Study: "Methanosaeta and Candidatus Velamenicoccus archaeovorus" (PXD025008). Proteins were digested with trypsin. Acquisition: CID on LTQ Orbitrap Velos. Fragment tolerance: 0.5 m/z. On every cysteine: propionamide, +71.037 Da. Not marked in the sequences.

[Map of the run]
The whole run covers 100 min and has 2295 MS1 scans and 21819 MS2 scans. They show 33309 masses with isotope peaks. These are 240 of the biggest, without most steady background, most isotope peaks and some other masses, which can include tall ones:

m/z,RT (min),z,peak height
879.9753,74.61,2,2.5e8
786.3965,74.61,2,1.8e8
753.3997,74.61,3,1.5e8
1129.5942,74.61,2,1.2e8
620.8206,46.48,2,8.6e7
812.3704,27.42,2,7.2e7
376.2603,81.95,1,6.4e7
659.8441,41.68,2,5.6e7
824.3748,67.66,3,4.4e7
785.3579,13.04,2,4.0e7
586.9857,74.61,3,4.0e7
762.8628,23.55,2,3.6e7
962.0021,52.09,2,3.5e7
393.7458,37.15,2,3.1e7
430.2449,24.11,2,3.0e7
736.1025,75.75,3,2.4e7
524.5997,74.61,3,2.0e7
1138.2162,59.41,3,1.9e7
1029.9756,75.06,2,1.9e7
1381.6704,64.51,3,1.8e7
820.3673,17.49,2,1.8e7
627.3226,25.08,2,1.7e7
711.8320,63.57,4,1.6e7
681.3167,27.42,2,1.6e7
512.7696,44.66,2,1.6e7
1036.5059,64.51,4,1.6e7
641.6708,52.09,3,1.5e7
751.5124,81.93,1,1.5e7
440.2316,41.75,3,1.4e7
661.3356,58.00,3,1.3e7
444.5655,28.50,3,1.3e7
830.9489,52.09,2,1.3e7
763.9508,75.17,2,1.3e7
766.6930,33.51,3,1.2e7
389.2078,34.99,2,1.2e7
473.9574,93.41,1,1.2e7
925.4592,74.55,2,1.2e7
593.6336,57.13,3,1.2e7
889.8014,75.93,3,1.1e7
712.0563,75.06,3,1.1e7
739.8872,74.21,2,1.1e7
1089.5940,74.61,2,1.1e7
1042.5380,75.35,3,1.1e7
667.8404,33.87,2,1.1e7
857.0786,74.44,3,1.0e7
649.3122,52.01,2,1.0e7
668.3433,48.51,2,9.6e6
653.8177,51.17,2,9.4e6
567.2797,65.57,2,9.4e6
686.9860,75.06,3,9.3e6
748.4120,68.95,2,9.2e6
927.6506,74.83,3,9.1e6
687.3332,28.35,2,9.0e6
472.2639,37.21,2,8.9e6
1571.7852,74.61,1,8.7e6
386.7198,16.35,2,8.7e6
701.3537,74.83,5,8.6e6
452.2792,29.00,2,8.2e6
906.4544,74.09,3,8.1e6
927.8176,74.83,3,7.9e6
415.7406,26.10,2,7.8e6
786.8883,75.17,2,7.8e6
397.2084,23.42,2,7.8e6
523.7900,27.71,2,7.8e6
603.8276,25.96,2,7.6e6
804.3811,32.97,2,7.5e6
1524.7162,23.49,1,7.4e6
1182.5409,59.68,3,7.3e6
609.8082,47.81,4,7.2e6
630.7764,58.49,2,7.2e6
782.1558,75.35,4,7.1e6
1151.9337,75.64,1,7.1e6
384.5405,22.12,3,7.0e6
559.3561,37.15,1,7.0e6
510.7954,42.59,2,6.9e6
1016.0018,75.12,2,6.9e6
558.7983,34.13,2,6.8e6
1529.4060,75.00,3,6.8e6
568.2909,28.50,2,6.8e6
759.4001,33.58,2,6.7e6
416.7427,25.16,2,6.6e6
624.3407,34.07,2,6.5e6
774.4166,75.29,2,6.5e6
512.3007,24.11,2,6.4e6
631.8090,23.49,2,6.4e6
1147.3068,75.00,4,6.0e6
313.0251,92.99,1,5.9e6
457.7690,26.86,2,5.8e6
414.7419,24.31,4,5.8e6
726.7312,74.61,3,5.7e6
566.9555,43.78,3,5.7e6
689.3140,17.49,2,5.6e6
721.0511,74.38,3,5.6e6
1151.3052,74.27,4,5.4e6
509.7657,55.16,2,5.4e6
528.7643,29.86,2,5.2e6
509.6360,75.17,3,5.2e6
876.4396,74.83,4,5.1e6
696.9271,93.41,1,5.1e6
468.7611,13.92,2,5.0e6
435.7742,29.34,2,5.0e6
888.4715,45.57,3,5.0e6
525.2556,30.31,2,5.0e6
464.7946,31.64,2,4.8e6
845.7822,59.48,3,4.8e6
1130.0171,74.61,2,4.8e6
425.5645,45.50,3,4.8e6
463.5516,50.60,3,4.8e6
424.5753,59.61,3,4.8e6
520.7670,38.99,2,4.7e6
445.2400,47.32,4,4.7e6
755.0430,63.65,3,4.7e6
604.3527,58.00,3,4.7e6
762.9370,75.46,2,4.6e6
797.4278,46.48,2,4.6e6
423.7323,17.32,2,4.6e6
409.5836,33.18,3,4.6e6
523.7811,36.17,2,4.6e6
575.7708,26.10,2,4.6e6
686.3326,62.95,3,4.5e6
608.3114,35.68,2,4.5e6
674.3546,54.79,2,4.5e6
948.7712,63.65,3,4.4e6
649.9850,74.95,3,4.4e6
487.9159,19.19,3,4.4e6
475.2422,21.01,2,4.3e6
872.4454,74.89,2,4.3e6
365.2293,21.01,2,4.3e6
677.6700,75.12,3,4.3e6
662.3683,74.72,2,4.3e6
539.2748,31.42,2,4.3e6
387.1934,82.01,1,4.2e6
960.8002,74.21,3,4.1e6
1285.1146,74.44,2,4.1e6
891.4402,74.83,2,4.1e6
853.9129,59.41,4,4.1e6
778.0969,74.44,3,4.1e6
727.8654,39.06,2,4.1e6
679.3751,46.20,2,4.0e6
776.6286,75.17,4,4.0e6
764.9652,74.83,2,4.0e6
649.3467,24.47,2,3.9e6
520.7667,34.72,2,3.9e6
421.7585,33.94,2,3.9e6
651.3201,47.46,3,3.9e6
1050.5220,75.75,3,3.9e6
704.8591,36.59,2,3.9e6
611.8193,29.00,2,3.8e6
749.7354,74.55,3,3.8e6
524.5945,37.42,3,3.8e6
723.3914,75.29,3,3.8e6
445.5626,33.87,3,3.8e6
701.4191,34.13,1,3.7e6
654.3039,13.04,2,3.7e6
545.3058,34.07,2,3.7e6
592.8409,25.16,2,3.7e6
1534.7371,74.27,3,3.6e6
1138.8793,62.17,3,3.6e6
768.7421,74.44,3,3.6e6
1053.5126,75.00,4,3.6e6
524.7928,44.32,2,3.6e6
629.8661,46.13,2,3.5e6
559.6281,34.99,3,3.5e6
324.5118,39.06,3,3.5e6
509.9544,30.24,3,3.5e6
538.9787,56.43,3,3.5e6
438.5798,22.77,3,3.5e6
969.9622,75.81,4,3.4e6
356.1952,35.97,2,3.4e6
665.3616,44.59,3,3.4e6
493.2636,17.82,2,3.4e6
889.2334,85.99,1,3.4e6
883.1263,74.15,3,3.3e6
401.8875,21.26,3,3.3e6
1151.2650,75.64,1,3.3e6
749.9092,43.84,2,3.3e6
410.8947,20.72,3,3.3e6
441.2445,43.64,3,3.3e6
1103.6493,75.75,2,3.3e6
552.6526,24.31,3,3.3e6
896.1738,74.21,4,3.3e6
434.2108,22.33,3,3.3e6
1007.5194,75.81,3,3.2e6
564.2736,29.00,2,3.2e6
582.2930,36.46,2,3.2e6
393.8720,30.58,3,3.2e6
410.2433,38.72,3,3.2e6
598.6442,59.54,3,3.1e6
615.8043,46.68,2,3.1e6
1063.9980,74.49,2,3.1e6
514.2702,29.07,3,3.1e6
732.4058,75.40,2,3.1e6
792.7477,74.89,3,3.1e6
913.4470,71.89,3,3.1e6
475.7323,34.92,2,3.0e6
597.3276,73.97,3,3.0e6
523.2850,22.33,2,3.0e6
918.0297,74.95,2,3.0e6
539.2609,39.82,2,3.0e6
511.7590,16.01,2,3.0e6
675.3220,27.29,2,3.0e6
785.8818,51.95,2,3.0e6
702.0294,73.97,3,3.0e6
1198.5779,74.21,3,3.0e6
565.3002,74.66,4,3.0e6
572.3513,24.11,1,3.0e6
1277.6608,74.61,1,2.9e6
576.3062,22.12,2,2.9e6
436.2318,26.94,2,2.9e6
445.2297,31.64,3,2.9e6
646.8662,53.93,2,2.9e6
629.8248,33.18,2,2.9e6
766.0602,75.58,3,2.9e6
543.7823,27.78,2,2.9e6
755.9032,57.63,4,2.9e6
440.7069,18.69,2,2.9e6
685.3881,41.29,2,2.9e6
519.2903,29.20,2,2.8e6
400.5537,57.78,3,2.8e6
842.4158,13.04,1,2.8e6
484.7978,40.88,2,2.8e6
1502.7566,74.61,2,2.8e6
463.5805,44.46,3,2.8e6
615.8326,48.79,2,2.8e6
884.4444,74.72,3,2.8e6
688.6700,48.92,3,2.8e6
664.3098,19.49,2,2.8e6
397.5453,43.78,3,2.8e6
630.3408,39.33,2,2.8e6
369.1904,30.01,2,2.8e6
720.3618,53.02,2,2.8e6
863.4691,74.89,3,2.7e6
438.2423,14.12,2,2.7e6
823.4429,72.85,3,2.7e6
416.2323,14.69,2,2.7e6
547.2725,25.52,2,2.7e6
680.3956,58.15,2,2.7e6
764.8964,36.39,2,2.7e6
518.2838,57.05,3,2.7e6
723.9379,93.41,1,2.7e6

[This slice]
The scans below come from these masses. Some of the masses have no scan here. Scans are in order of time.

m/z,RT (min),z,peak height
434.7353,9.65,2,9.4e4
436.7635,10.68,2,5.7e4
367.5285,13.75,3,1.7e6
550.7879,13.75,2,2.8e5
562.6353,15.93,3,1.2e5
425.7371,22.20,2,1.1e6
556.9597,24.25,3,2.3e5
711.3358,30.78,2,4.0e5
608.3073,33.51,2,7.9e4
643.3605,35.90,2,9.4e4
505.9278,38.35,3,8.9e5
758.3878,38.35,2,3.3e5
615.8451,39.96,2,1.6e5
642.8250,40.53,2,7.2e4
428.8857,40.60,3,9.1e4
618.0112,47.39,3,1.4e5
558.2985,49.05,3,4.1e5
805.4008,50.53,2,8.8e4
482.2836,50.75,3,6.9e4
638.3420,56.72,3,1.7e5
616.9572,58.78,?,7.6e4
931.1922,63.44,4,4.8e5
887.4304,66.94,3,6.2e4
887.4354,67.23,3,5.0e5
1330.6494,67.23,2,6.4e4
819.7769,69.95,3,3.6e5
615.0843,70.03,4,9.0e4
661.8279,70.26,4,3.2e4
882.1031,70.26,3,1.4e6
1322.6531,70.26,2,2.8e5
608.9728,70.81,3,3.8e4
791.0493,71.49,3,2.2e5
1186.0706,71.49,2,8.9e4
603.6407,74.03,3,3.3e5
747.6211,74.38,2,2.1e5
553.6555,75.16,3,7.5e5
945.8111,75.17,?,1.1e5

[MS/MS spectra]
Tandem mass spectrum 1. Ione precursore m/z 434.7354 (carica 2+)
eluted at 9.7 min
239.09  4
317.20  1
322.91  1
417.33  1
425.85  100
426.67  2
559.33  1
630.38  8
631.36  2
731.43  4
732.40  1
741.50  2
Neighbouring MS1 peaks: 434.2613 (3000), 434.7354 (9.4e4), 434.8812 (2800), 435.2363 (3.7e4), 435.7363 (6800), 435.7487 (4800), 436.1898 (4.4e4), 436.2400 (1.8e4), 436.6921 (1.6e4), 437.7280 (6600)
Assignment: HTALEAAR
Match confidence: good
Also possible: HTADVAVR (speculative)
Matched peaks (first sequence): 317.20 [y3], 630.38 [y6], 731.43 [y7], 239.09 [b2], 425.85 [parent-H2O 2+], 631.36 [y6 isotope], 732.40 [y7 isotope]

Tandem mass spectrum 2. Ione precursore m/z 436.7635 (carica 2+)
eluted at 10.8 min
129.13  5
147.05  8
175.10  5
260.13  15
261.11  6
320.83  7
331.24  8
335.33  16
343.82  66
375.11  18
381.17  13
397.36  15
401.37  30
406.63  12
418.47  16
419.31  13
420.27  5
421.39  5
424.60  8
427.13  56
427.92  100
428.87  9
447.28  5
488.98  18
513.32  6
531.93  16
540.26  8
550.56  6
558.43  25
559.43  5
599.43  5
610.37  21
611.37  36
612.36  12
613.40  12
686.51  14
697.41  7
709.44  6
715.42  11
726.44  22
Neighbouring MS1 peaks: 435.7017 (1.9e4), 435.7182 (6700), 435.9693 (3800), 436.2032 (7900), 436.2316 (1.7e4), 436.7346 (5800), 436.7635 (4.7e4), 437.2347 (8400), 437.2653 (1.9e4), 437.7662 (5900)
Assignment: ADKNLAIK
Match confidence: good
Matched peaks: 147.05 [y1], 260.13 [y2], 331.24 [y3], 558.43 [y5], 686.51 [y6], 343.82 [y6 2+], 613.40 [b6], 726.44 [b7], 129.13 [y1-H2O], 709.44 [b7-NH3], 427.92 [parent-H2O 2+], 559.43 [y5 isotope]

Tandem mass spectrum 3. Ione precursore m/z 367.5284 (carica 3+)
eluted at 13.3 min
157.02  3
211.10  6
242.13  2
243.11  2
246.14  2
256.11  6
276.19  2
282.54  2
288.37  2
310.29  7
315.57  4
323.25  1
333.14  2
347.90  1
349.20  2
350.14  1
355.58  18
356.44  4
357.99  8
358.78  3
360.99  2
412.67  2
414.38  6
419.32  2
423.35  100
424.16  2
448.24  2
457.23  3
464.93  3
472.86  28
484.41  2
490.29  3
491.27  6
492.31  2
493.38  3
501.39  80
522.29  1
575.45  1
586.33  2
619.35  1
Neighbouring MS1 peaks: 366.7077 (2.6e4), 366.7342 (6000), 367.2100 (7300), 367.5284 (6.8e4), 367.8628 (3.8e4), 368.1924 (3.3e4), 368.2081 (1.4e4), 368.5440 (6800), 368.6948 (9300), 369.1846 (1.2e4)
Assignment: VGVPGDKDASR
Match confidence: firm
Matched peaks: 423.35 [y8 2+], 472.86 [y9 2+], 501.39 [y10 2+], 256.11 [b3]

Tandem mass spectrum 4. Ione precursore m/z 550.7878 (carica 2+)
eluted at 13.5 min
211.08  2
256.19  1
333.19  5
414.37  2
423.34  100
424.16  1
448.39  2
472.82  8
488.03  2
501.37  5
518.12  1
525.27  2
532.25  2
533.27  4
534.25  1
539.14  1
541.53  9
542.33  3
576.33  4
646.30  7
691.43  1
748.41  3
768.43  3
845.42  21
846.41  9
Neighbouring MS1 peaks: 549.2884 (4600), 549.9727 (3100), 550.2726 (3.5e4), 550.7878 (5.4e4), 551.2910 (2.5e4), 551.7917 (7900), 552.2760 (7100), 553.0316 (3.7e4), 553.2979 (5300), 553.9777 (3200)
Same neutral mass as scan 3, in a different charge state and at about the same time. Shared peaks include scan 3's b3, y8 2+, y9 2+ and y10 2+.
Assignment: VGVPGDKDASR
Match confidence: firm
Matched peaks: 333.19 [y3], 448.39 [y4], 576.33 [y5], 748.41 [y7], 845.42 [y8], 423.34 [y8 2+], 472.82 [y9 2+], 501.37 [y10 2+], 256.19 [b3], 525.27 [b6], 768.43 [b8], 414.37 [y8-H2O 2+], 541.53 [parent-H2O 2+], 846.41 [y8 isotope]

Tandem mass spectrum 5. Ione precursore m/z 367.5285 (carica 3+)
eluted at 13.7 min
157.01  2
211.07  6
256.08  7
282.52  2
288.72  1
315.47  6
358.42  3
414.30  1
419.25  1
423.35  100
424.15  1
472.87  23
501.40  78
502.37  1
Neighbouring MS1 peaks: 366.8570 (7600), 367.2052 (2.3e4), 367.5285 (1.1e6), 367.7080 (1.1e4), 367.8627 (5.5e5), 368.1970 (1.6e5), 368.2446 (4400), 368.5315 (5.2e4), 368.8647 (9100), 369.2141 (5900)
Same precursor as scan 3 and at about the same time. Recurring here: that scan's b3, y8 2+, y9 2+ and y10 2+.
Assignment: VGVPGDKDASR
Match confidence: good
Matched peaks: 423.35 [y8 2+], 282.52 [y8 3+], 472.87 [y9 2+], 501.40 [y10 2+], 256.08 [b3]

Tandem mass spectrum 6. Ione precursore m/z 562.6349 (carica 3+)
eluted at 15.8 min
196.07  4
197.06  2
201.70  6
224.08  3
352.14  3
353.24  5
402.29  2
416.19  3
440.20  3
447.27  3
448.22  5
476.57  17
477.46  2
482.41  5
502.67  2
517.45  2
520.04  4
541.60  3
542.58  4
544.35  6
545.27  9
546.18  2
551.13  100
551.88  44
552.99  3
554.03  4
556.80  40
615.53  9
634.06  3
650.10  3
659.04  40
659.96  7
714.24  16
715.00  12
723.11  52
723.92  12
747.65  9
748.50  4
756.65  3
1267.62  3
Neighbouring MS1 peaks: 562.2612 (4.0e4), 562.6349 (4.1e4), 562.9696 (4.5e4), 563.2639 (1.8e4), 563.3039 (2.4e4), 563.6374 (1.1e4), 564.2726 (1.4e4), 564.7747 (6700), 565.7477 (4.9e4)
Assignment: QIQSKPGLSTEDARR
Match confidence: firm
Matched peaks: 402.29 [y3], 201.70 [y3 2+], 517.45 [y4], 502.67 [y9 2+], 551.13 [y10 2+], 615.53 [y11 2+], 659.04 [y12 2+], 723.11 [y13 2+], 482.41 [y13 3+], 520.04 [y14 3+], 756.65 [b14 2+], 476.57 [y13-H2O 3+], 224.08 [b2-H2O], 352.14 [b3-H2O], 353.24 [b3-NH3], 440.20 [b4-NH3], 1267.62 [b12-NH3], 634.06 [b12-H2O 2+], 714.24 [y13-H2O 2+ or y13-NH3 2+], 747.65 [b14-H2O 2+ or y6], 556.80 [parent-H2O 3+]

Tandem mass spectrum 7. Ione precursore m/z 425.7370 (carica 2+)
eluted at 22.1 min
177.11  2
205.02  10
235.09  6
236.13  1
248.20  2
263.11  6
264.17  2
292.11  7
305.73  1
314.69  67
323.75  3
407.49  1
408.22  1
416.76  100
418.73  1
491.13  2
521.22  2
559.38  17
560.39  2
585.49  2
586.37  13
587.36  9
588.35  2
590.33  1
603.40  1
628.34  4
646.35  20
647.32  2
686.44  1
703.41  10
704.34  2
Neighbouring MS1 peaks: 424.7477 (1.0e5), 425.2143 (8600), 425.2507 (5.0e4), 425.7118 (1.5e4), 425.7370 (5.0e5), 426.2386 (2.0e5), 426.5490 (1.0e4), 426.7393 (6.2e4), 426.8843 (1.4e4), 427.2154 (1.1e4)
Assignment: FGSPTITK
Match confidence: firm
Matched peaks: 559.38 [y5], 646.35 [y6], 323.75 [y6 2+], 703.41 [y7], 205.02 [b2], 292.11 [b3], 628.34 [y6-H2O], 314.69 [y6-H2O 2+], 177.11 [a2], 416.76 [parent-H2O 2+], 560.39 [y5 isotope], 647.32 [y6 isotope]

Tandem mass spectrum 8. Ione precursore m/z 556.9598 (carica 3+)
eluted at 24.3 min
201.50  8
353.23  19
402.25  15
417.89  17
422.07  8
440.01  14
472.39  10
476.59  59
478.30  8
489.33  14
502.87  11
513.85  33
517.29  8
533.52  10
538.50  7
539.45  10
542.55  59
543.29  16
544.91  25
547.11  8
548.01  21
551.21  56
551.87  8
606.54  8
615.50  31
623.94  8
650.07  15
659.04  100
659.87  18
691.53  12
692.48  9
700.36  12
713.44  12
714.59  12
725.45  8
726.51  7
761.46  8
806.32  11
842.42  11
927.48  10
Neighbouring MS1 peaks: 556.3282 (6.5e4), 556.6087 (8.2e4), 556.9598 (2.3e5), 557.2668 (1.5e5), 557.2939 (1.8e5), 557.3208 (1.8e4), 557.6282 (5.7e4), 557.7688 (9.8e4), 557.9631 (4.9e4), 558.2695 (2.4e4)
Compared with scan 6, this peptide measures about 17.03 Da lighter. The peaks in common include scan 6's y3, y4, y9 2+, y11 2+ and y12 2+.
Assignment: (-17.03)-QIQSKPGLSTEDARR
Match confidence: firm
Matched peaks: 402.25 [y3], 517.29 [y4], 417.89 [y7 2+], 502.87 [y9 2+], 615.50 [y11 2+], 659.04 [y12 2+], 353.23 [b3], 606.54 [y11-H2O 2+], 650.07 [y12-H2O 2+], 422.07 [b4-H2O], 440.01 [b4 or y12 3+]

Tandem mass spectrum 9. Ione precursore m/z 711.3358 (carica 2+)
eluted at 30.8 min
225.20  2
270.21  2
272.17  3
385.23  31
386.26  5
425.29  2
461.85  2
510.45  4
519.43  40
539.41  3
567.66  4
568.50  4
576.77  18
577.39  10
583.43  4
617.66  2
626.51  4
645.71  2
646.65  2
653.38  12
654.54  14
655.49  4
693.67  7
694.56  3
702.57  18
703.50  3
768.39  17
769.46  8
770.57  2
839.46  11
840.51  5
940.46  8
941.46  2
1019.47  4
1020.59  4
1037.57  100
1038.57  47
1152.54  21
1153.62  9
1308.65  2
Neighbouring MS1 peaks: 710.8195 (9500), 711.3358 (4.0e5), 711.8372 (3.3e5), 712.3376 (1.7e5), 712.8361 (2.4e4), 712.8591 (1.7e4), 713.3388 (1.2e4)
Assignment: IGVDPTADNNSYR
Match confidence: firm
Matched peaks: 425.29 [y3], 539.41 [y4], 653.38 [y5], 768.39 [y6], 839.46 [y7], 940.46 [y8], 1037.57 [y9], 519.43 [y9 2+], 1152.54 [y10], 576.77 [y10 2+], 1308.65 [y12], 270.21 [b3], 385.23 [b4], 583.43 [b6], 654.54 [b7], 769.46 [b8], 461.85 [y8-H2O 2+], 1019.47 [y9-H2O], 1020.59 [y9-NH3], 510.45 [y9-H2O 2+], 702.57 [parent-H2O 2+], 386.26 [b4 isotope], 655.49 [b7 isotope], 770.57 [b8 isotope], 840.51 [y7 isotope], 941.46 [y8 isotope], 1038.57 [y9 isotope], 1153.62 [y10 isotope]

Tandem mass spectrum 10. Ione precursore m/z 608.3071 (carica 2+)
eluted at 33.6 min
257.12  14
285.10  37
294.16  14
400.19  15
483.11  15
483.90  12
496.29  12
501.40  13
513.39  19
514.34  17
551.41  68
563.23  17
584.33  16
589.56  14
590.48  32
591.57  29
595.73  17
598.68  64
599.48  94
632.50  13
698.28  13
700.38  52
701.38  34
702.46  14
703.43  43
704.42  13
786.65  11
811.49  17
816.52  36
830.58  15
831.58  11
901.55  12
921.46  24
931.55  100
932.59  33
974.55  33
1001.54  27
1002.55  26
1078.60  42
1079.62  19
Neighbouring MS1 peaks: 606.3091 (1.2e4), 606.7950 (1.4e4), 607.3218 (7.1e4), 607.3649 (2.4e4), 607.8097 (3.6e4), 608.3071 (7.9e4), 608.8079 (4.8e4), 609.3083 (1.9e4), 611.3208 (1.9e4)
Assignment: HFDIAQESIR
Match confidence: fair
Matched peaks: 632.50 [y5], 703.43 [y6], 816.52 [y7], 931.55 [y8], 1078.60 [y9], 285.10 [b2], 400.19 [b3], 513.39 [b4], 584.33 [b5], 496.29 [b4-NH3], 257.12 [a2], 599.48 [parent-H2O 2+], 704.42 [y6 isotope], 932.59 [y8 isotope], 1079.62 [y9 isotope]

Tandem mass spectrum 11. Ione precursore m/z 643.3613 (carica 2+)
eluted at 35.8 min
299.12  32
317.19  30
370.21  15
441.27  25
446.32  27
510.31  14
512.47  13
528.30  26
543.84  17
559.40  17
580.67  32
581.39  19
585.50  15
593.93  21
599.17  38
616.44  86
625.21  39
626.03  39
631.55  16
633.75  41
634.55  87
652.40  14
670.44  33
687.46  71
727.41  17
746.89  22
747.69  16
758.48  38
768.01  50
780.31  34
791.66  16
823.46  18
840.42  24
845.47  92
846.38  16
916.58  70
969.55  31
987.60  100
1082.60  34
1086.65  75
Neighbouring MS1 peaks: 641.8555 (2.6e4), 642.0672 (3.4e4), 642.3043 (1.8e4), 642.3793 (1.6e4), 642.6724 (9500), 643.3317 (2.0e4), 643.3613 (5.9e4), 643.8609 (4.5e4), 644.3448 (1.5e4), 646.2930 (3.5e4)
Assignment: AQVAASAAGLELGK
Match confidence: firm
Matched peaks: 317.19 [y3], 446.32 [y4], 559.40 [y5], 616.44 [y6], 687.46 [y7], 758.48 [y8], 845.47 [y9], 916.58 [y10], 987.60 [y11], 1086.65 [y12], 543.84 [y12 2+], 299.12 [b3], 370.21 [b4], 441.27 [b5], 528.30 [b6], 670.44 [b8], 727.41 [b9], 840.42 [b10], 969.55 [b11], 1082.60 [b12], 510.31 [b6-H2O], 581.39 [b7-H2O], 652.40 [b8-H2O], 823.46 [b10-NH3], 634.55 [parent-H2O 2+], 846.38 [y9 isotope]

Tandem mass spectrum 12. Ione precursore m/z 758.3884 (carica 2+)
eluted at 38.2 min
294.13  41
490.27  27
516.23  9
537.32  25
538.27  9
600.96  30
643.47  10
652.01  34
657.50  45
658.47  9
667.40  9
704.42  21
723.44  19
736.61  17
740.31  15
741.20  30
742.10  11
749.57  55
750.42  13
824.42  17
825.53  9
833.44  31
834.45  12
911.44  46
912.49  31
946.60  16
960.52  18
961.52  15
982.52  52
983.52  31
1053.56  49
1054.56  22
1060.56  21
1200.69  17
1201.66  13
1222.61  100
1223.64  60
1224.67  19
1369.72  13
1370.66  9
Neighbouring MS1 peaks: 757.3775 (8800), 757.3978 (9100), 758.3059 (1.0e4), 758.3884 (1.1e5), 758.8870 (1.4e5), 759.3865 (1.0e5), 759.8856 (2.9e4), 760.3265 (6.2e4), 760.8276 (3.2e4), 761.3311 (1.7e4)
Assignment: TTLFAASTADKDFK
Match confidence: firm
Matched peaks: 294.13 [y2], 537.32 [y4], 723.44 [y6], 824.42 [y7], 911.44 [y8], 982.52 [y9], 1053.56 [y10], 1200.69 [y11], 600.96 [y11 2+], 657.50 [y12 2+], 1222.61 [b12], 1369.72 [b13], 516.23 [b5-H2O], 749.57 [parent-H2O 2+], 538.27 [y4 isotope], 825.53 [y7 isotope], 912.49 [y8 isotope], 983.52 [y9 isotope], 1054.56 [y10 isotope], 1201.66 [y11 isotope], 1223.64 [b12 isotope], 1370.66 [b13 isotope]

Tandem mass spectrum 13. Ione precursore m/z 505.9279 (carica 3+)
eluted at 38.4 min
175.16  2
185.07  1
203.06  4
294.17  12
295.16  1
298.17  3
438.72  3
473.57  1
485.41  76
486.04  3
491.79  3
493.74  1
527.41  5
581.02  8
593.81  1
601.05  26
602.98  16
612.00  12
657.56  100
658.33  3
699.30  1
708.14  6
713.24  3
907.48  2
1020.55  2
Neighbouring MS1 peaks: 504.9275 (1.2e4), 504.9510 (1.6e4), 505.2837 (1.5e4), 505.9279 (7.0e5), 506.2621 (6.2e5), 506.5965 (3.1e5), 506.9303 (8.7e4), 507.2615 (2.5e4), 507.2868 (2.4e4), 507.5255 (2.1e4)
The same neutral mass as scan 12, at another charge and at about the same time. Shared peaks include scan 12's y2, y11 2+ and y12 2+.
Assignment: TTLFAASTADKDFK
Match confidence: good
Matched peaks: 294.17 [y2], 491.79 [y9 2+], 527.41 [y10 2+], 601.05 [y11 2+], 657.56 [y12 2+], 438.72 [y12 3+], 708.14 [y13 2+], 203.06 [b2], 612.00 [b12 2+], 298.17 [b3-H2O], 602.98 [b12-H2O 2+]

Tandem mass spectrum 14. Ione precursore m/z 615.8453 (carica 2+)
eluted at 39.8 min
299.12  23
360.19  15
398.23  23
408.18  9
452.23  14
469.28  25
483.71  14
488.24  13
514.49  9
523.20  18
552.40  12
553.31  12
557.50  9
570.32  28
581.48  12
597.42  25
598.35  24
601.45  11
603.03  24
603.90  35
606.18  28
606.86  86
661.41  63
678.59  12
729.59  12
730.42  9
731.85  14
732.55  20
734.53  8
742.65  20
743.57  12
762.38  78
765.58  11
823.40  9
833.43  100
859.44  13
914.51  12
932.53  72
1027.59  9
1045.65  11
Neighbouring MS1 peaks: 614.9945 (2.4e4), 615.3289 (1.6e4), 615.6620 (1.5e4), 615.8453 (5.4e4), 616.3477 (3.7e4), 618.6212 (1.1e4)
Assignment: ANIVATPGVGFGK
Match confidence: firm
Matched peaks: 408.18 [y4], 661.41 [y7], 762.38 [y8], 833.43 [y9], 932.53 [y10], 1045.65 [y11], 299.12 [b3], 398.23 [b4], 469.28 [b5], 570.32 [b6], 823.40 [b9], 1027.59 [b11], 914.51 [y10-H2O], 452.23 [b5-NH3], 552.40 [b6-H2O], 606.86 [parent-H2O 2+]

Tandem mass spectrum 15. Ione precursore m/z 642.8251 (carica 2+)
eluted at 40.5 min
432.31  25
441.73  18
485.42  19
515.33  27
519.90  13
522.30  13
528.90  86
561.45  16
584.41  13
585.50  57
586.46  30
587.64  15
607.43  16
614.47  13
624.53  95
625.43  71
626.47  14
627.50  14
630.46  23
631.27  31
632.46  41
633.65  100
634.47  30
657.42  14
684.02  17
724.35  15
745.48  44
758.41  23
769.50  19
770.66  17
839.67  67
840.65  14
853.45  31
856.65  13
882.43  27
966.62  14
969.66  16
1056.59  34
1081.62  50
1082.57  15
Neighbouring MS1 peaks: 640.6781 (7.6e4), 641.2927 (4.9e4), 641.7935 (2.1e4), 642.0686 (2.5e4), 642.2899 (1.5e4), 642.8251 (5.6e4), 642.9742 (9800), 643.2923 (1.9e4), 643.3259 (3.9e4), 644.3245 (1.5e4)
Assignment: DISSHLAELDGK
Match confidence: firm
Matched peaks: 432.31 [y4], 561.45 [y5], 632.46 [y6], 745.48 [y7], 882.43 [y8], 441.73 [y8 2+], 969.66 [y9], 485.42 [y9 2+], 1056.59 [y10], 528.90 [y10 2+], 585.50 [y11 2+], 724.35 [b7], 853.45 [b8], 966.62 [b9], 1081.62 [b10], 522.30 [b5-H2O], 633.65 [parent-H2O 2+], 1082.57 [b10 isotope]

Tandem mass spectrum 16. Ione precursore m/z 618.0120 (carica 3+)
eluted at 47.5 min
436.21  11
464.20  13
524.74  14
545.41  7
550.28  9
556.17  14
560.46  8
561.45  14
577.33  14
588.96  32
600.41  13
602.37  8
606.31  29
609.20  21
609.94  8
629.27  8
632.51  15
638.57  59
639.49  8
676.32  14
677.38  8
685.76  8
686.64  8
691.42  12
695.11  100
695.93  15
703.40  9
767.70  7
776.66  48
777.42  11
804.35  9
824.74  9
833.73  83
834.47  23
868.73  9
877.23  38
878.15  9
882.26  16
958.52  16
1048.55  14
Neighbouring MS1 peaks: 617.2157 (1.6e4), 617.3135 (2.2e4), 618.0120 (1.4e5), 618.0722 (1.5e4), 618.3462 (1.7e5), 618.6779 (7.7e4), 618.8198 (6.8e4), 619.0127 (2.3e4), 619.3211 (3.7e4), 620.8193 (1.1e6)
Assignment: VSNYIVKPFTAATLAEK
Match confidence: firm
Matched peaks: 561.45 [y5], 703.40 [y7], 588.96 [y11 2+], 638.57 [y12 2+], 695.11 [y13 2+], 776.66 [y14 2+], 833.73 [y15 2+], 556.17 [y15 3+], 877.23 [y16 2+], 464.20 [b4], 577.33 [b5], 676.32 [b6], 629.27 [y12-H2O 2+], 436.21 [a4], 524.74 [y10 2+ or b9 2+], 804.35 [y8 or b7], 1048.55 [y10 or b9], 677.38 [b6 isotope]

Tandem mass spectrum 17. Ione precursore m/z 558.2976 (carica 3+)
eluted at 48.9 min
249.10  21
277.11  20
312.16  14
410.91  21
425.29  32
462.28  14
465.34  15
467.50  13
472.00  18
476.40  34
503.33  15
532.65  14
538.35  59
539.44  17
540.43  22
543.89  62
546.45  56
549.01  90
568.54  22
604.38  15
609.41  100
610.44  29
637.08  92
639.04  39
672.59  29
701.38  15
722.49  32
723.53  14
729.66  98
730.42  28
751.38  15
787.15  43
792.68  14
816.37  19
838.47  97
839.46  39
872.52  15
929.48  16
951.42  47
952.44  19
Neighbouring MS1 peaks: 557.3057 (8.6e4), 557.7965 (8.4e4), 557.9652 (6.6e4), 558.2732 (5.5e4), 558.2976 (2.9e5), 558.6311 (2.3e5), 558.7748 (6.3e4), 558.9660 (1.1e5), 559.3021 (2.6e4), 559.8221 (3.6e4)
Assignment: SGDHPESQLIAILHR
Match confidence: firm
Matched peaks: 312.16 [y2], 425.29 [y3], 538.35 [y4], 609.41 [y5], 722.49 [y6], 639.04 [y11 2+], 472.00 [y12 3+], 838.47 [b8], 951.42 [b9], 476.40 [b9 2+], 532.65 [b10 2+], 568.54 [b11 2+], 410.91 [b8-H2O 2+], 672.59 [b13-H2O 2+], 539.44 [y4 isotope], 610.44 [y5 isotope], 723.53 [y6 isotope], 839.46 [b8 isotope], 952.44 [b9 isotope]

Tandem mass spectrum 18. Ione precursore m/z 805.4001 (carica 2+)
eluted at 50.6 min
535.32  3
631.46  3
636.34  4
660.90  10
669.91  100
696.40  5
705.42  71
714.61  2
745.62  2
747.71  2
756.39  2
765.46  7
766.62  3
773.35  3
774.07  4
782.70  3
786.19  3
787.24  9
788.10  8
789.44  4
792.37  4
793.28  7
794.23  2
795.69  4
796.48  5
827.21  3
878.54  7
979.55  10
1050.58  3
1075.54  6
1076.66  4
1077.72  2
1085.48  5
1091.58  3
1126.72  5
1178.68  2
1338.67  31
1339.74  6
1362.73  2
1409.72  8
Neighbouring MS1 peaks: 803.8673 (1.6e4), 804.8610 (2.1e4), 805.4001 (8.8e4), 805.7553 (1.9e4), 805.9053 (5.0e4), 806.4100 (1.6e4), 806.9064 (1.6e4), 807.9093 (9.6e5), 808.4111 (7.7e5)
Assignment: SIAPDFTLETTADTK
Match confidence: firm
Matched peaks: 535.32 [y5], 636.34 [y6], 765.46 [y7], 878.54 [y8], 979.55 [y9], 1126.72 [y10], 1338.67 [y12], 669.91 [y12 2+], 1409.72 [y13], 705.42 [y13 2+], 631.46 [b6], 1075.54 [b10], 1362.73 [b13], 660.90 [y12-H2O 2+], 796.48 [parent-H2O 2+], 766.62 [y7 isotope], 1076.66 [b10 isotope], 1339.74 [y12 isotope]

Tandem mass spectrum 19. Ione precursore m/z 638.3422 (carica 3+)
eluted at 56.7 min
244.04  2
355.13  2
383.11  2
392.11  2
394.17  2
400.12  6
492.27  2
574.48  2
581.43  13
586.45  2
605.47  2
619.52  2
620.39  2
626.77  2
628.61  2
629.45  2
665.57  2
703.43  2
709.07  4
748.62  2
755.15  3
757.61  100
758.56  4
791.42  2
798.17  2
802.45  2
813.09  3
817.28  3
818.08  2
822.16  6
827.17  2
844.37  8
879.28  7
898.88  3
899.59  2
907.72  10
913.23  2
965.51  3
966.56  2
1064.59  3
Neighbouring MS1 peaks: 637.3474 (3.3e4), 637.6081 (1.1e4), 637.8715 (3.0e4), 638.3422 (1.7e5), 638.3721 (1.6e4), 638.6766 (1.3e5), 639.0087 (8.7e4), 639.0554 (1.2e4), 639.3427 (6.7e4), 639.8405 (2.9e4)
Assignment: VGNEPSPELAKDAIAFVR
Match confidence: firm
Matched peaks: 492.27 [y4], 665.57 [y12 2+], 709.07 [y13 2+], 757.61 [y14 2+], 822.16 [y15 2+], 879.28 [y16 2+], 907.72 [y17 2+], 400.12 [b4], 813.09 [y15-H2O 2+]

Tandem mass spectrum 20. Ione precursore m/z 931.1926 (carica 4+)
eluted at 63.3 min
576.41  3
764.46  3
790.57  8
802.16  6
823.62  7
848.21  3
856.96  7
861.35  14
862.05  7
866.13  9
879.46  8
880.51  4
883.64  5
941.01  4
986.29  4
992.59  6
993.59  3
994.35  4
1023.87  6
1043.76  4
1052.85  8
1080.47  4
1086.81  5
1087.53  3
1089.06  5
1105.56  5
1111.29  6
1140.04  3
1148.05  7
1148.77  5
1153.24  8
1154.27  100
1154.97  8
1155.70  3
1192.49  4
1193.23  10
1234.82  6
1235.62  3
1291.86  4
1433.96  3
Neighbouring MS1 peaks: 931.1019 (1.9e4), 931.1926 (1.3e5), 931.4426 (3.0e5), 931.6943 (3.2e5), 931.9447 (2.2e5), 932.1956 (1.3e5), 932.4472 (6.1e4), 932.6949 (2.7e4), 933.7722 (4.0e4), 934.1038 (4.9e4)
Assignment: none found

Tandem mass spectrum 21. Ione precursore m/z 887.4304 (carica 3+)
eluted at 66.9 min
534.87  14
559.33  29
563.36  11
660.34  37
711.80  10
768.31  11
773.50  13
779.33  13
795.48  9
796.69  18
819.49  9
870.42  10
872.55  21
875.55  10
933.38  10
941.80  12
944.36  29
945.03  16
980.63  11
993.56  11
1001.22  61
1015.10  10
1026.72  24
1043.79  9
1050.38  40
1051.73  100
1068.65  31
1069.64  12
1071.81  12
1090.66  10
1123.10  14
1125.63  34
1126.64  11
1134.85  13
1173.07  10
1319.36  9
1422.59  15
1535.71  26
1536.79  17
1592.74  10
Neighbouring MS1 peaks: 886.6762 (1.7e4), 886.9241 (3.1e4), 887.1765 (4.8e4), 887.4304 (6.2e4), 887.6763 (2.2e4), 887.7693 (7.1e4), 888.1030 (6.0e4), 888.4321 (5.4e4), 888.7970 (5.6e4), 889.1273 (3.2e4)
Assignment: M(+15.99)GGISGPYPDSDTAGIGPVVLTPEWK
Match confidence: good
Matched peaks: 559.33 [y4], 660.34 [y5], 773.50 [y6], 872.55 [y7], 1068.65 [y9], 534.87 [y9 2+], 1125.63 [y10], 563.36 [y10 2+], 941.80 [y18 2+], 1071.81 [y20 2+], 779.33 [b8], 1422.59 [b15], 711.80 [b15 2+], 1535.71 [b16], 768.31 [b16 2+], 1592.74 [b17], 944.36 [b20 2+], 1001.22 [b21 2+], 1051.73 [b22 2+], 1134.85 [y22-H2O 2+], 1069.64 [y9 isotope], 1126.64 [y10 isotope], 1536.79 [b16 isotope]

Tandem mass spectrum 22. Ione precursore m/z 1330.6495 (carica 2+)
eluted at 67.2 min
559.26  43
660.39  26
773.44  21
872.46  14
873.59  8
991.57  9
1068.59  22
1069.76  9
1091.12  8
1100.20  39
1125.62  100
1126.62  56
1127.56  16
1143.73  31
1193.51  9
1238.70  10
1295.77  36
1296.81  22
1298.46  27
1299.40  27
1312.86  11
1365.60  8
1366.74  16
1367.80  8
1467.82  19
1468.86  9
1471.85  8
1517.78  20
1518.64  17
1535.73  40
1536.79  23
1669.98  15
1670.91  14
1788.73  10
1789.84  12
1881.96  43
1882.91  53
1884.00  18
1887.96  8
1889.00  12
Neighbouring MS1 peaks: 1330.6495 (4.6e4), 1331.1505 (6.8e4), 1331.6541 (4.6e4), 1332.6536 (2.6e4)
Same neutral mass as scan 21, in a different charge state and at about the same time. The peaks in common include that scan's b16, y4, y5, y6, y7, y9 and y10.
Assignment: M(+15.99)GGISGPYPDSDTAGIGPVVLTPEWK
Match confidence: firm
Matched peaks: 559.26 [y4], 660.39 [y5], 773.44 [y6], 872.46 [y7], 1068.59 [y9], 1125.62 [y10], 1238.70 [y11], 1295.77 [y12], 1366.74 [y13], 1467.82 [y14], 1669.98 [y16], 1881.96 [y18], 1100.20 [y21 2+], 1143.73 [y22 2+], 991.57 [b10], 1193.51 [b12], 1365.60 [b14], 1535.73 [b16], 1788.73 [b19], 1887.96 [b20], 1091.12 [y21-H2O 2+], 1517.78 [b16-H2O], 873.59 [y7 isotope], 1069.76 [y9 isotope], 1126.62 [y10 isotope], 1296.81 [y12 isotope], 1367.80 [y13 isotope], 1468.86 [y14 isotope], 1518.64 [b16-H2O isotope], 1536.79 [b16 isotope], 1670.91 [y16 isotope], 1789.84 [b19 isotope], 1882.91 [y18 isotope], 1889.00 [b20 isotope]

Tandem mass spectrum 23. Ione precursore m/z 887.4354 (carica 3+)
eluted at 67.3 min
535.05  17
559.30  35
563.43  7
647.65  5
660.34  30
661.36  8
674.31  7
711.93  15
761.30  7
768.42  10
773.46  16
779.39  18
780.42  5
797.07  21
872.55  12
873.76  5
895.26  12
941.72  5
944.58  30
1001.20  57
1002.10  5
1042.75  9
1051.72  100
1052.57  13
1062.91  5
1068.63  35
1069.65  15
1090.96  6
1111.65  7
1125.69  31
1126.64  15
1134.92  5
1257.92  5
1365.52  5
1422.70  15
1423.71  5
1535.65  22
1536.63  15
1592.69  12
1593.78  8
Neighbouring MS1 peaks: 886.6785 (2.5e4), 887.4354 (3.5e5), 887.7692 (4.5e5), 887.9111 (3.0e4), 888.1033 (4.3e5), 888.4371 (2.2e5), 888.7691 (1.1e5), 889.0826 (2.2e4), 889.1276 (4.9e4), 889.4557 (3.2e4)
The same neutral mass as scan 22, at another charge and at about the same time. Shared peaks include scan 22's b14, b16, y4, y5, y6, y7, y9 and y10.
Assignment: M(+15.99)GGISGPYPDSDTAGIGPVVLTPEWK
Match confidence: good
Matched peaks: 559.30 [y4], 660.34 [y5], 773.46 [y6], 872.55 [y7], 1068.63 [y9], 535.05 [y9 2+], 1125.69 [y10], 563.43 [y10 2+], 941.72 [y18 2+], 779.39 [b8], 647.65 [b13 2+], 1365.52 [b14], 1422.70 [b15], 711.93 [b15 2+], 1535.65 [b16], 768.42 [b16 2+], 1592.69 [b17], 797.07 [b17 2+], 895.26 [b19 2+], 944.58 [b20 2+], 1001.20 [b21 2+], 1051.72 [b22 2+], 1257.92 [b25 2+], 761.30 [b8-H2O], 674.31 [b14-H2O 2+], 1042.75 [b22-H2O 2+], 661.36 [y5 isotope], 780.42 [b8 isotope], 1069.65 [y9 isotope], 1126.64 [y10 isotope], 1423.71 [b15 isotope], 1536.63 [b16 isotope], 1593.78 [b17 isotope]

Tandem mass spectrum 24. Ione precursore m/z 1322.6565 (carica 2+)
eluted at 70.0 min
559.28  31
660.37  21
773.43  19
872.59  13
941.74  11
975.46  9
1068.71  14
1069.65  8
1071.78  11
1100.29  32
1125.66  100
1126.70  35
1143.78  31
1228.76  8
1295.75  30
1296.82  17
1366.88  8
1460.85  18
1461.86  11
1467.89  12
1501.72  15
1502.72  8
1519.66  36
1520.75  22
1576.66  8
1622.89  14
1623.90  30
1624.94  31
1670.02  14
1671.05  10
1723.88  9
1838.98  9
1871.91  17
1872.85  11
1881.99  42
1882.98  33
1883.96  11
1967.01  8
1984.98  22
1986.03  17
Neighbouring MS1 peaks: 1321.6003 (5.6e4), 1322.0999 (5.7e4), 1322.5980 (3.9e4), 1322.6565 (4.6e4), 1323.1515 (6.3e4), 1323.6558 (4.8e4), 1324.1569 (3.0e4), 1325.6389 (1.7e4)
Against scan 21, the neutral mass is about 15.97 Da lighter. The peaks in common include scan 21's y4, y5, y6, y7, y9, y10, y18 2+ and y20 2+. Moved by the same mass: that scan's b16 to 1519.66, b17 to 1576.66.
Assignment: MGGISGPYPDSDTAGIGPVVLTPEWK
Match confidence: firm
Matched peaks: 559.28 [y4], 660.37 [y5], 773.43 [y6], 872.59 [y7], 1068.71 [y9], 1125.66 [y10], 1295.75 [y12], 1366.88 [y13], 1467.89 [y14], 1670.02 [y16], 1881.99 [y18], 941.74 [y18 2+], 1071.78 [y20 2+], 1100.29 [y21 2+], 1143.78 [y22 2+], 1228.76 [y24 2+], 975.46 [b10], 1519.66 [b16], 1576.66 [b17], 1871.91 [b20], 1984.98 [b21], 1501.72 [b16-H2O], 1967.01 [b21-H2O], 1069.65 [y9 isotope], 1126.70 [y10 isotope], 1296.82 [y12 isotope], 1502.72 [b16-H2O isotope], 1520.75 [b16 isotope], 1671.05 [y16 isotope], 1872.85 [b20 isotope], 1882.98 [y18 isotope], 1986.03 [b21 isotope]

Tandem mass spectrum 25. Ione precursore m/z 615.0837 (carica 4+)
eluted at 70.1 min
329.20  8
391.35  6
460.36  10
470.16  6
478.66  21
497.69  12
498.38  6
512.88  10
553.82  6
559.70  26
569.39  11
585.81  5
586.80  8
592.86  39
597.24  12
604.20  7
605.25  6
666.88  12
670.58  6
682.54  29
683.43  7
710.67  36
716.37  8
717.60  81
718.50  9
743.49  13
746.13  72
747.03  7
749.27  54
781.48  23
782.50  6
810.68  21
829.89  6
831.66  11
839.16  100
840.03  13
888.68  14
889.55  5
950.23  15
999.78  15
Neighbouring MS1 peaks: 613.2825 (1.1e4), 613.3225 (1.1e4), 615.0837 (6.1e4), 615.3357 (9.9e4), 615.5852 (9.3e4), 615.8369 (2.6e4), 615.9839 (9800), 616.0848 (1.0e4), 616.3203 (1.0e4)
Assignment: VLVGEALVGEGPEVAHIDLVMGPR
Match confidence: firm
Matched peaks: 329.20 [y3], 460.36 [y4], 717.60 [y13 2+], 746.13 [y14 2+], 497.69 [y14 3+], 810.68 [y15 2+], 839.16 [y16 2+], 888.68 [y17 2+], 592.86 [y17 3+], 716.37 [y21 3+], 749.27 [y22 3+], 498.38 [b5], 569.39 [b6], 682.54 [b7], 781.48 [b8], 512.88 [b11 2+], 950.23 [b19 2+], 999.78 [b20 2+], 559.70 [y16 3+ or y5], 683.43 [b7 isotope], 782.50 [b8 isotope]

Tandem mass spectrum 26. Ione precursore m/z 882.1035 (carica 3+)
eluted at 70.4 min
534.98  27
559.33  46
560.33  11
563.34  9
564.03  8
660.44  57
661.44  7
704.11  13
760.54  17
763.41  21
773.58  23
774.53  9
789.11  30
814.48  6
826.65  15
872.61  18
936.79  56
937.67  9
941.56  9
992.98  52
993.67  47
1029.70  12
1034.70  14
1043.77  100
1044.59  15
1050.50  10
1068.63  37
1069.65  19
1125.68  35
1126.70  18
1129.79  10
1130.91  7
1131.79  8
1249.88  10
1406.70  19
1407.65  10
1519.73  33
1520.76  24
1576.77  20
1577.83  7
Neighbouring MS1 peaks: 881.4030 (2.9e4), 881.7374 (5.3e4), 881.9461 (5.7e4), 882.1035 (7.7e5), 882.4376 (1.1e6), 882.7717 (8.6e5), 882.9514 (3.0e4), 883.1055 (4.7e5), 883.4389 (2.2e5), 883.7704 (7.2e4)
Same neutral mass as scan 24, at another charge and at about the same time. Shared peaks include scan 24's b17, y4, y5, y6, y7, y9, y10 and y18 2+.
Assignment: MGGISGPYPDSDTAGIGPVVLTPEWK
Match confidence: good
Matched peaks: 559.33 [y4], 660.44 [y5], 773.58 [y6], 872.61 [y7], 1068.63 [y9], 534.98 [y9 2+], 1125.68 [y10], 563.34 [y10 2+], 941.56 [y18 2+], 763.41 [b8], 1406.70 [b15], 704.11 [b15 2+], 1519.73 [b16], 760.54 [b16 2+], 1576.77 [b17], 789.11 [b17 2+], 936.79 [b20 2+], 992.98 [b21 2+], 1043.77 [b22 2+], 1249.88 [b25 2+], 826.65 [y16-H2O 2+], 1034.70 [b22-H2O 2+], 560.33 [y4 isotope], 661.44 [y5 isotope], 774.53 [y6 isotope], 1069.65 [y9 isotope], 1126.70 [y10 isotope], 1407.65 [b15 isotope], 1520.76 [b16 isotope], 1577.83 [b17 isotope]

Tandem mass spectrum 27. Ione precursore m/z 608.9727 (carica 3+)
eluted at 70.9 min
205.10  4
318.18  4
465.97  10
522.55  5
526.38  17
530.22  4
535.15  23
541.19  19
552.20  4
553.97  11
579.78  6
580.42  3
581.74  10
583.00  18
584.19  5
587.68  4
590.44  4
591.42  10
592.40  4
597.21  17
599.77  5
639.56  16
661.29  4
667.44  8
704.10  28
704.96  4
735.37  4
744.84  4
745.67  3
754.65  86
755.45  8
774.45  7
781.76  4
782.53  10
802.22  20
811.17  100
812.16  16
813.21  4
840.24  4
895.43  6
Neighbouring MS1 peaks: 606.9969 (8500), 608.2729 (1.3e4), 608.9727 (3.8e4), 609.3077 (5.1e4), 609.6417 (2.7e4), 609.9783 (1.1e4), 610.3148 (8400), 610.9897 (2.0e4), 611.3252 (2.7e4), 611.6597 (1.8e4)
Assignment: GFLTELIRLDDEEM(+15.99)K
Match confidence: firm
Matched peaks: 552.20 [y4], 667.44 [y5], 782.53 [y6], 895.43 [y7], 526.38 [y8 2+], 583.00 [y9 2+], 639.56 [y10 2+], 704.10 [y11 2+], 754.65 [y12 2+], 811.17 [y13 2+], 541.19 [y13 3+], 205.10 [b2], 318.18 [b3], 661.29 [b6], 774.45 [b7], 465.97 [b8 2+], 522.55 [b9 2+], 840.24 [b14 2+], 802.22 [y13-H2O 2+], 535.15 [y4-NH3 or y13-H2O 3+]

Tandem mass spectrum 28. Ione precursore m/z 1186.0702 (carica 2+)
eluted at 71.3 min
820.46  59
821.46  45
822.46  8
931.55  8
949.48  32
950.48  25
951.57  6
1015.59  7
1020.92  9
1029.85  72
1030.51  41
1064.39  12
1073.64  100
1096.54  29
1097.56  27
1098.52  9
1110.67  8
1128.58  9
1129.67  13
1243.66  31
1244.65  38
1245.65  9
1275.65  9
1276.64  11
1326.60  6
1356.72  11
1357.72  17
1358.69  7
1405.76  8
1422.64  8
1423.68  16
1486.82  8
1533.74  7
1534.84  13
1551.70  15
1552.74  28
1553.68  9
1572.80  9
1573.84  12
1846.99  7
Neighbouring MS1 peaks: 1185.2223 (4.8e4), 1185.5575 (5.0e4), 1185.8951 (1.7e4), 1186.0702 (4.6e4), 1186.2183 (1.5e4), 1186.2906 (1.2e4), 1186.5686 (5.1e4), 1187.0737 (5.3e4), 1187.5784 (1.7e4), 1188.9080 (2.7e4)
Assignment: LISPDGSESELFFEPYQDGLK
Match confidence: good
Matched peaks: 820.46 [y7], 949.48 [y8], 1096.54 [y9], 1243.66 [y10], 1356.72 [y11], 1572.80 [y13], 1029.85 [y18 2+], 1129.67 [y20 2+], 1015.59 [b10], 1128.58 [b11], 1275.65 [b12], 1422.64 [b13], 1551.70 [b14], 931.55 [y8-H2O], 1110.67 [b11-H2O], 1533.74 [b14-H2O]

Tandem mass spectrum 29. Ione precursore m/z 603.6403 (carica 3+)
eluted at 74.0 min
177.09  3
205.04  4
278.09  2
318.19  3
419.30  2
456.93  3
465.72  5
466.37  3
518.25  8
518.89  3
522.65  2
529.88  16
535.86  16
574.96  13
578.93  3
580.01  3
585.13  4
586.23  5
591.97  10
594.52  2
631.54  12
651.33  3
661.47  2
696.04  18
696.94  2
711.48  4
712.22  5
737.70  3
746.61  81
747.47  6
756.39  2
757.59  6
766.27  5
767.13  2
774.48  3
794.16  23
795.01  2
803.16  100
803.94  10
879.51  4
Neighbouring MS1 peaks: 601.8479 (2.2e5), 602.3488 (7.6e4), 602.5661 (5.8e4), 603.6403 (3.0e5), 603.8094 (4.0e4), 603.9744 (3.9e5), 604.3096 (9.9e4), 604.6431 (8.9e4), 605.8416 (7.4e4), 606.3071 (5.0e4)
Against scan 27, the neutral mass is about 16.00 Da lighter. Recurring here: that scan's b2, b3, b6, b7 and b8 2+. Moved by the same mass, divided by the ion's charge: scan 27's y5 to 651.33, y7 to 879.51, y9 2+ to 574.96, y10 2+ to 631.54, y11 2+ to 696.04.
Assignment: GFLTELIRLDDEEMK
Match confidence: firm
Matched peaks: 278.09 [y2], 651.33 [y5], 879.51 [y7], 574.96 [y9 2+], 631.54 [y10 2+], 696.04 [y11 2+], 746.61 [y12 2+], 803.16 [y13 2+], 535.86 [y13 3+], 205.04 [b2], 318.19 [b3], 419.30 [b4], 661.47 [b6], 774.48 [b7], 465.72 [b8 2+], 580.01 [b10 2+], 794.16 [y13-H2O 2+], 177.09 [a2]

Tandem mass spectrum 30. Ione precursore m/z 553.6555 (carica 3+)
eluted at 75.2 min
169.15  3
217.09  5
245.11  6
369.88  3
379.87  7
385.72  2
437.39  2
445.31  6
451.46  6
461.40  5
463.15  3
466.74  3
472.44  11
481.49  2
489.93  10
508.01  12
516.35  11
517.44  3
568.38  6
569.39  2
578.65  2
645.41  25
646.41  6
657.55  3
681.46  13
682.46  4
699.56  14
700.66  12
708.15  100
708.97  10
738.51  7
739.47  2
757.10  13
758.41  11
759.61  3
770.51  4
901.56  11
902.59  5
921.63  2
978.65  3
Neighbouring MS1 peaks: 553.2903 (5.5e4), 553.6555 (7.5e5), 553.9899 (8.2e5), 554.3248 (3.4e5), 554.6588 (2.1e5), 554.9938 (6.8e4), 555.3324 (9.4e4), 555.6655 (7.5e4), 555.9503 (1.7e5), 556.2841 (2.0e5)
Assignment: LMPIIIGYLEANAIK
Match confidence: firm
Matched peaks: 445.31 [y4], 516.35 [y5], 645.41 [y6], 758.41 [y7], 379.87 [y7 2+], 921.63 [y8], 461.40 [y8 2+], 978.65 [y9], 489.93 [y9 2+], 708.15 [y13 2+], 245.11 [b2], 568.38 [b5], 681.46 [b6], 738.51 [b7], 369.88 [b7 2+], 901.56 [b8], 451.46 [b8 2+], 508.01 [b9 2+], 757.10 [b14 2+], 437.39 [b4-H2O], 217.09 [a2], 517.44 [y5 isotope], 569.39 [b5 isotope], 646.41 [y6 isotope], 682.46 [b6 isotope], 739.47 [b7 isotope], 902.59 [b8 isotope]

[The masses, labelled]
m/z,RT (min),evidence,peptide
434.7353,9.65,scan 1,HTALEAAR
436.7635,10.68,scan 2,ADKNLAIK
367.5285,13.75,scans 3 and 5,VGVPGDKDASR
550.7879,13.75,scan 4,VGVPGDKDASR
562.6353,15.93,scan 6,QIQSKPGLSTEDARR
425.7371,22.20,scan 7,FGSPTITK
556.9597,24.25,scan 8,(-17.03)-QIQSKPGLSTEDARR
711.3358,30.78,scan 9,IGVDPTADNNSYR
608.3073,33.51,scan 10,HFDIAQESIR (uncertain)
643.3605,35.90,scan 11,AQVAASAAGLELGK
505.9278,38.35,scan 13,TTLFAASTADKDFK
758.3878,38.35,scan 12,TTLFAASTADKDFK
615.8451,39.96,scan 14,ANIVATPGVGFGK
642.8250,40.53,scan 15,DISSHLAELDGK
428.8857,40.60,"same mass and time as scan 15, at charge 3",DISSHLAELDGK
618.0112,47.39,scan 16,VSNYIVKPFTAATLAEK
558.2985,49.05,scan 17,SGDHPESQLIAILHR
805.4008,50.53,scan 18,SIAPDFTLETTADTK
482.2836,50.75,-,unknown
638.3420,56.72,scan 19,VGNEPSPELAKDAIAFVR
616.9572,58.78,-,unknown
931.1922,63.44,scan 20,unknown
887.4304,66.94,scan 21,M(+15.99)GGISGPYPDSDTAGIGPVVLTPEWK
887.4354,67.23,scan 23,M(+15.99)GGISGPYPDSDTAGIGPVVLTPEWK
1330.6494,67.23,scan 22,M(+15.99)GGISGPYPDSDTAGIGPVVLTPEWK
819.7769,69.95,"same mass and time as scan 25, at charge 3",VLVGEALVGEGPEVAHIDLVMGPR
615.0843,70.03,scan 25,VLVGEALVGEGPEVAHIDLVMGPR
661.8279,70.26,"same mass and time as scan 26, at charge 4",MGGISGPYPDSDTAGIGPVVLTPEWK
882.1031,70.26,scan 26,MGGISGPYPDSDTAGIGPVVLTPEWK
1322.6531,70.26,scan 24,MGGISGPYPDSDTAGIGPVVLTPEWK
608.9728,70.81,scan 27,GFLTELIRLDDEEM(+15.99)K
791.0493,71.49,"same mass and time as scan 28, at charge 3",LISPDGSESELFFEPYQDGLK
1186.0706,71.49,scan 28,LISPDGSESELFFEPYQDGLK
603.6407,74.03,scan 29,GFLTELIRLDDEEMK
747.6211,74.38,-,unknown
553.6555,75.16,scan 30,LMPIIIGYLEANAIK
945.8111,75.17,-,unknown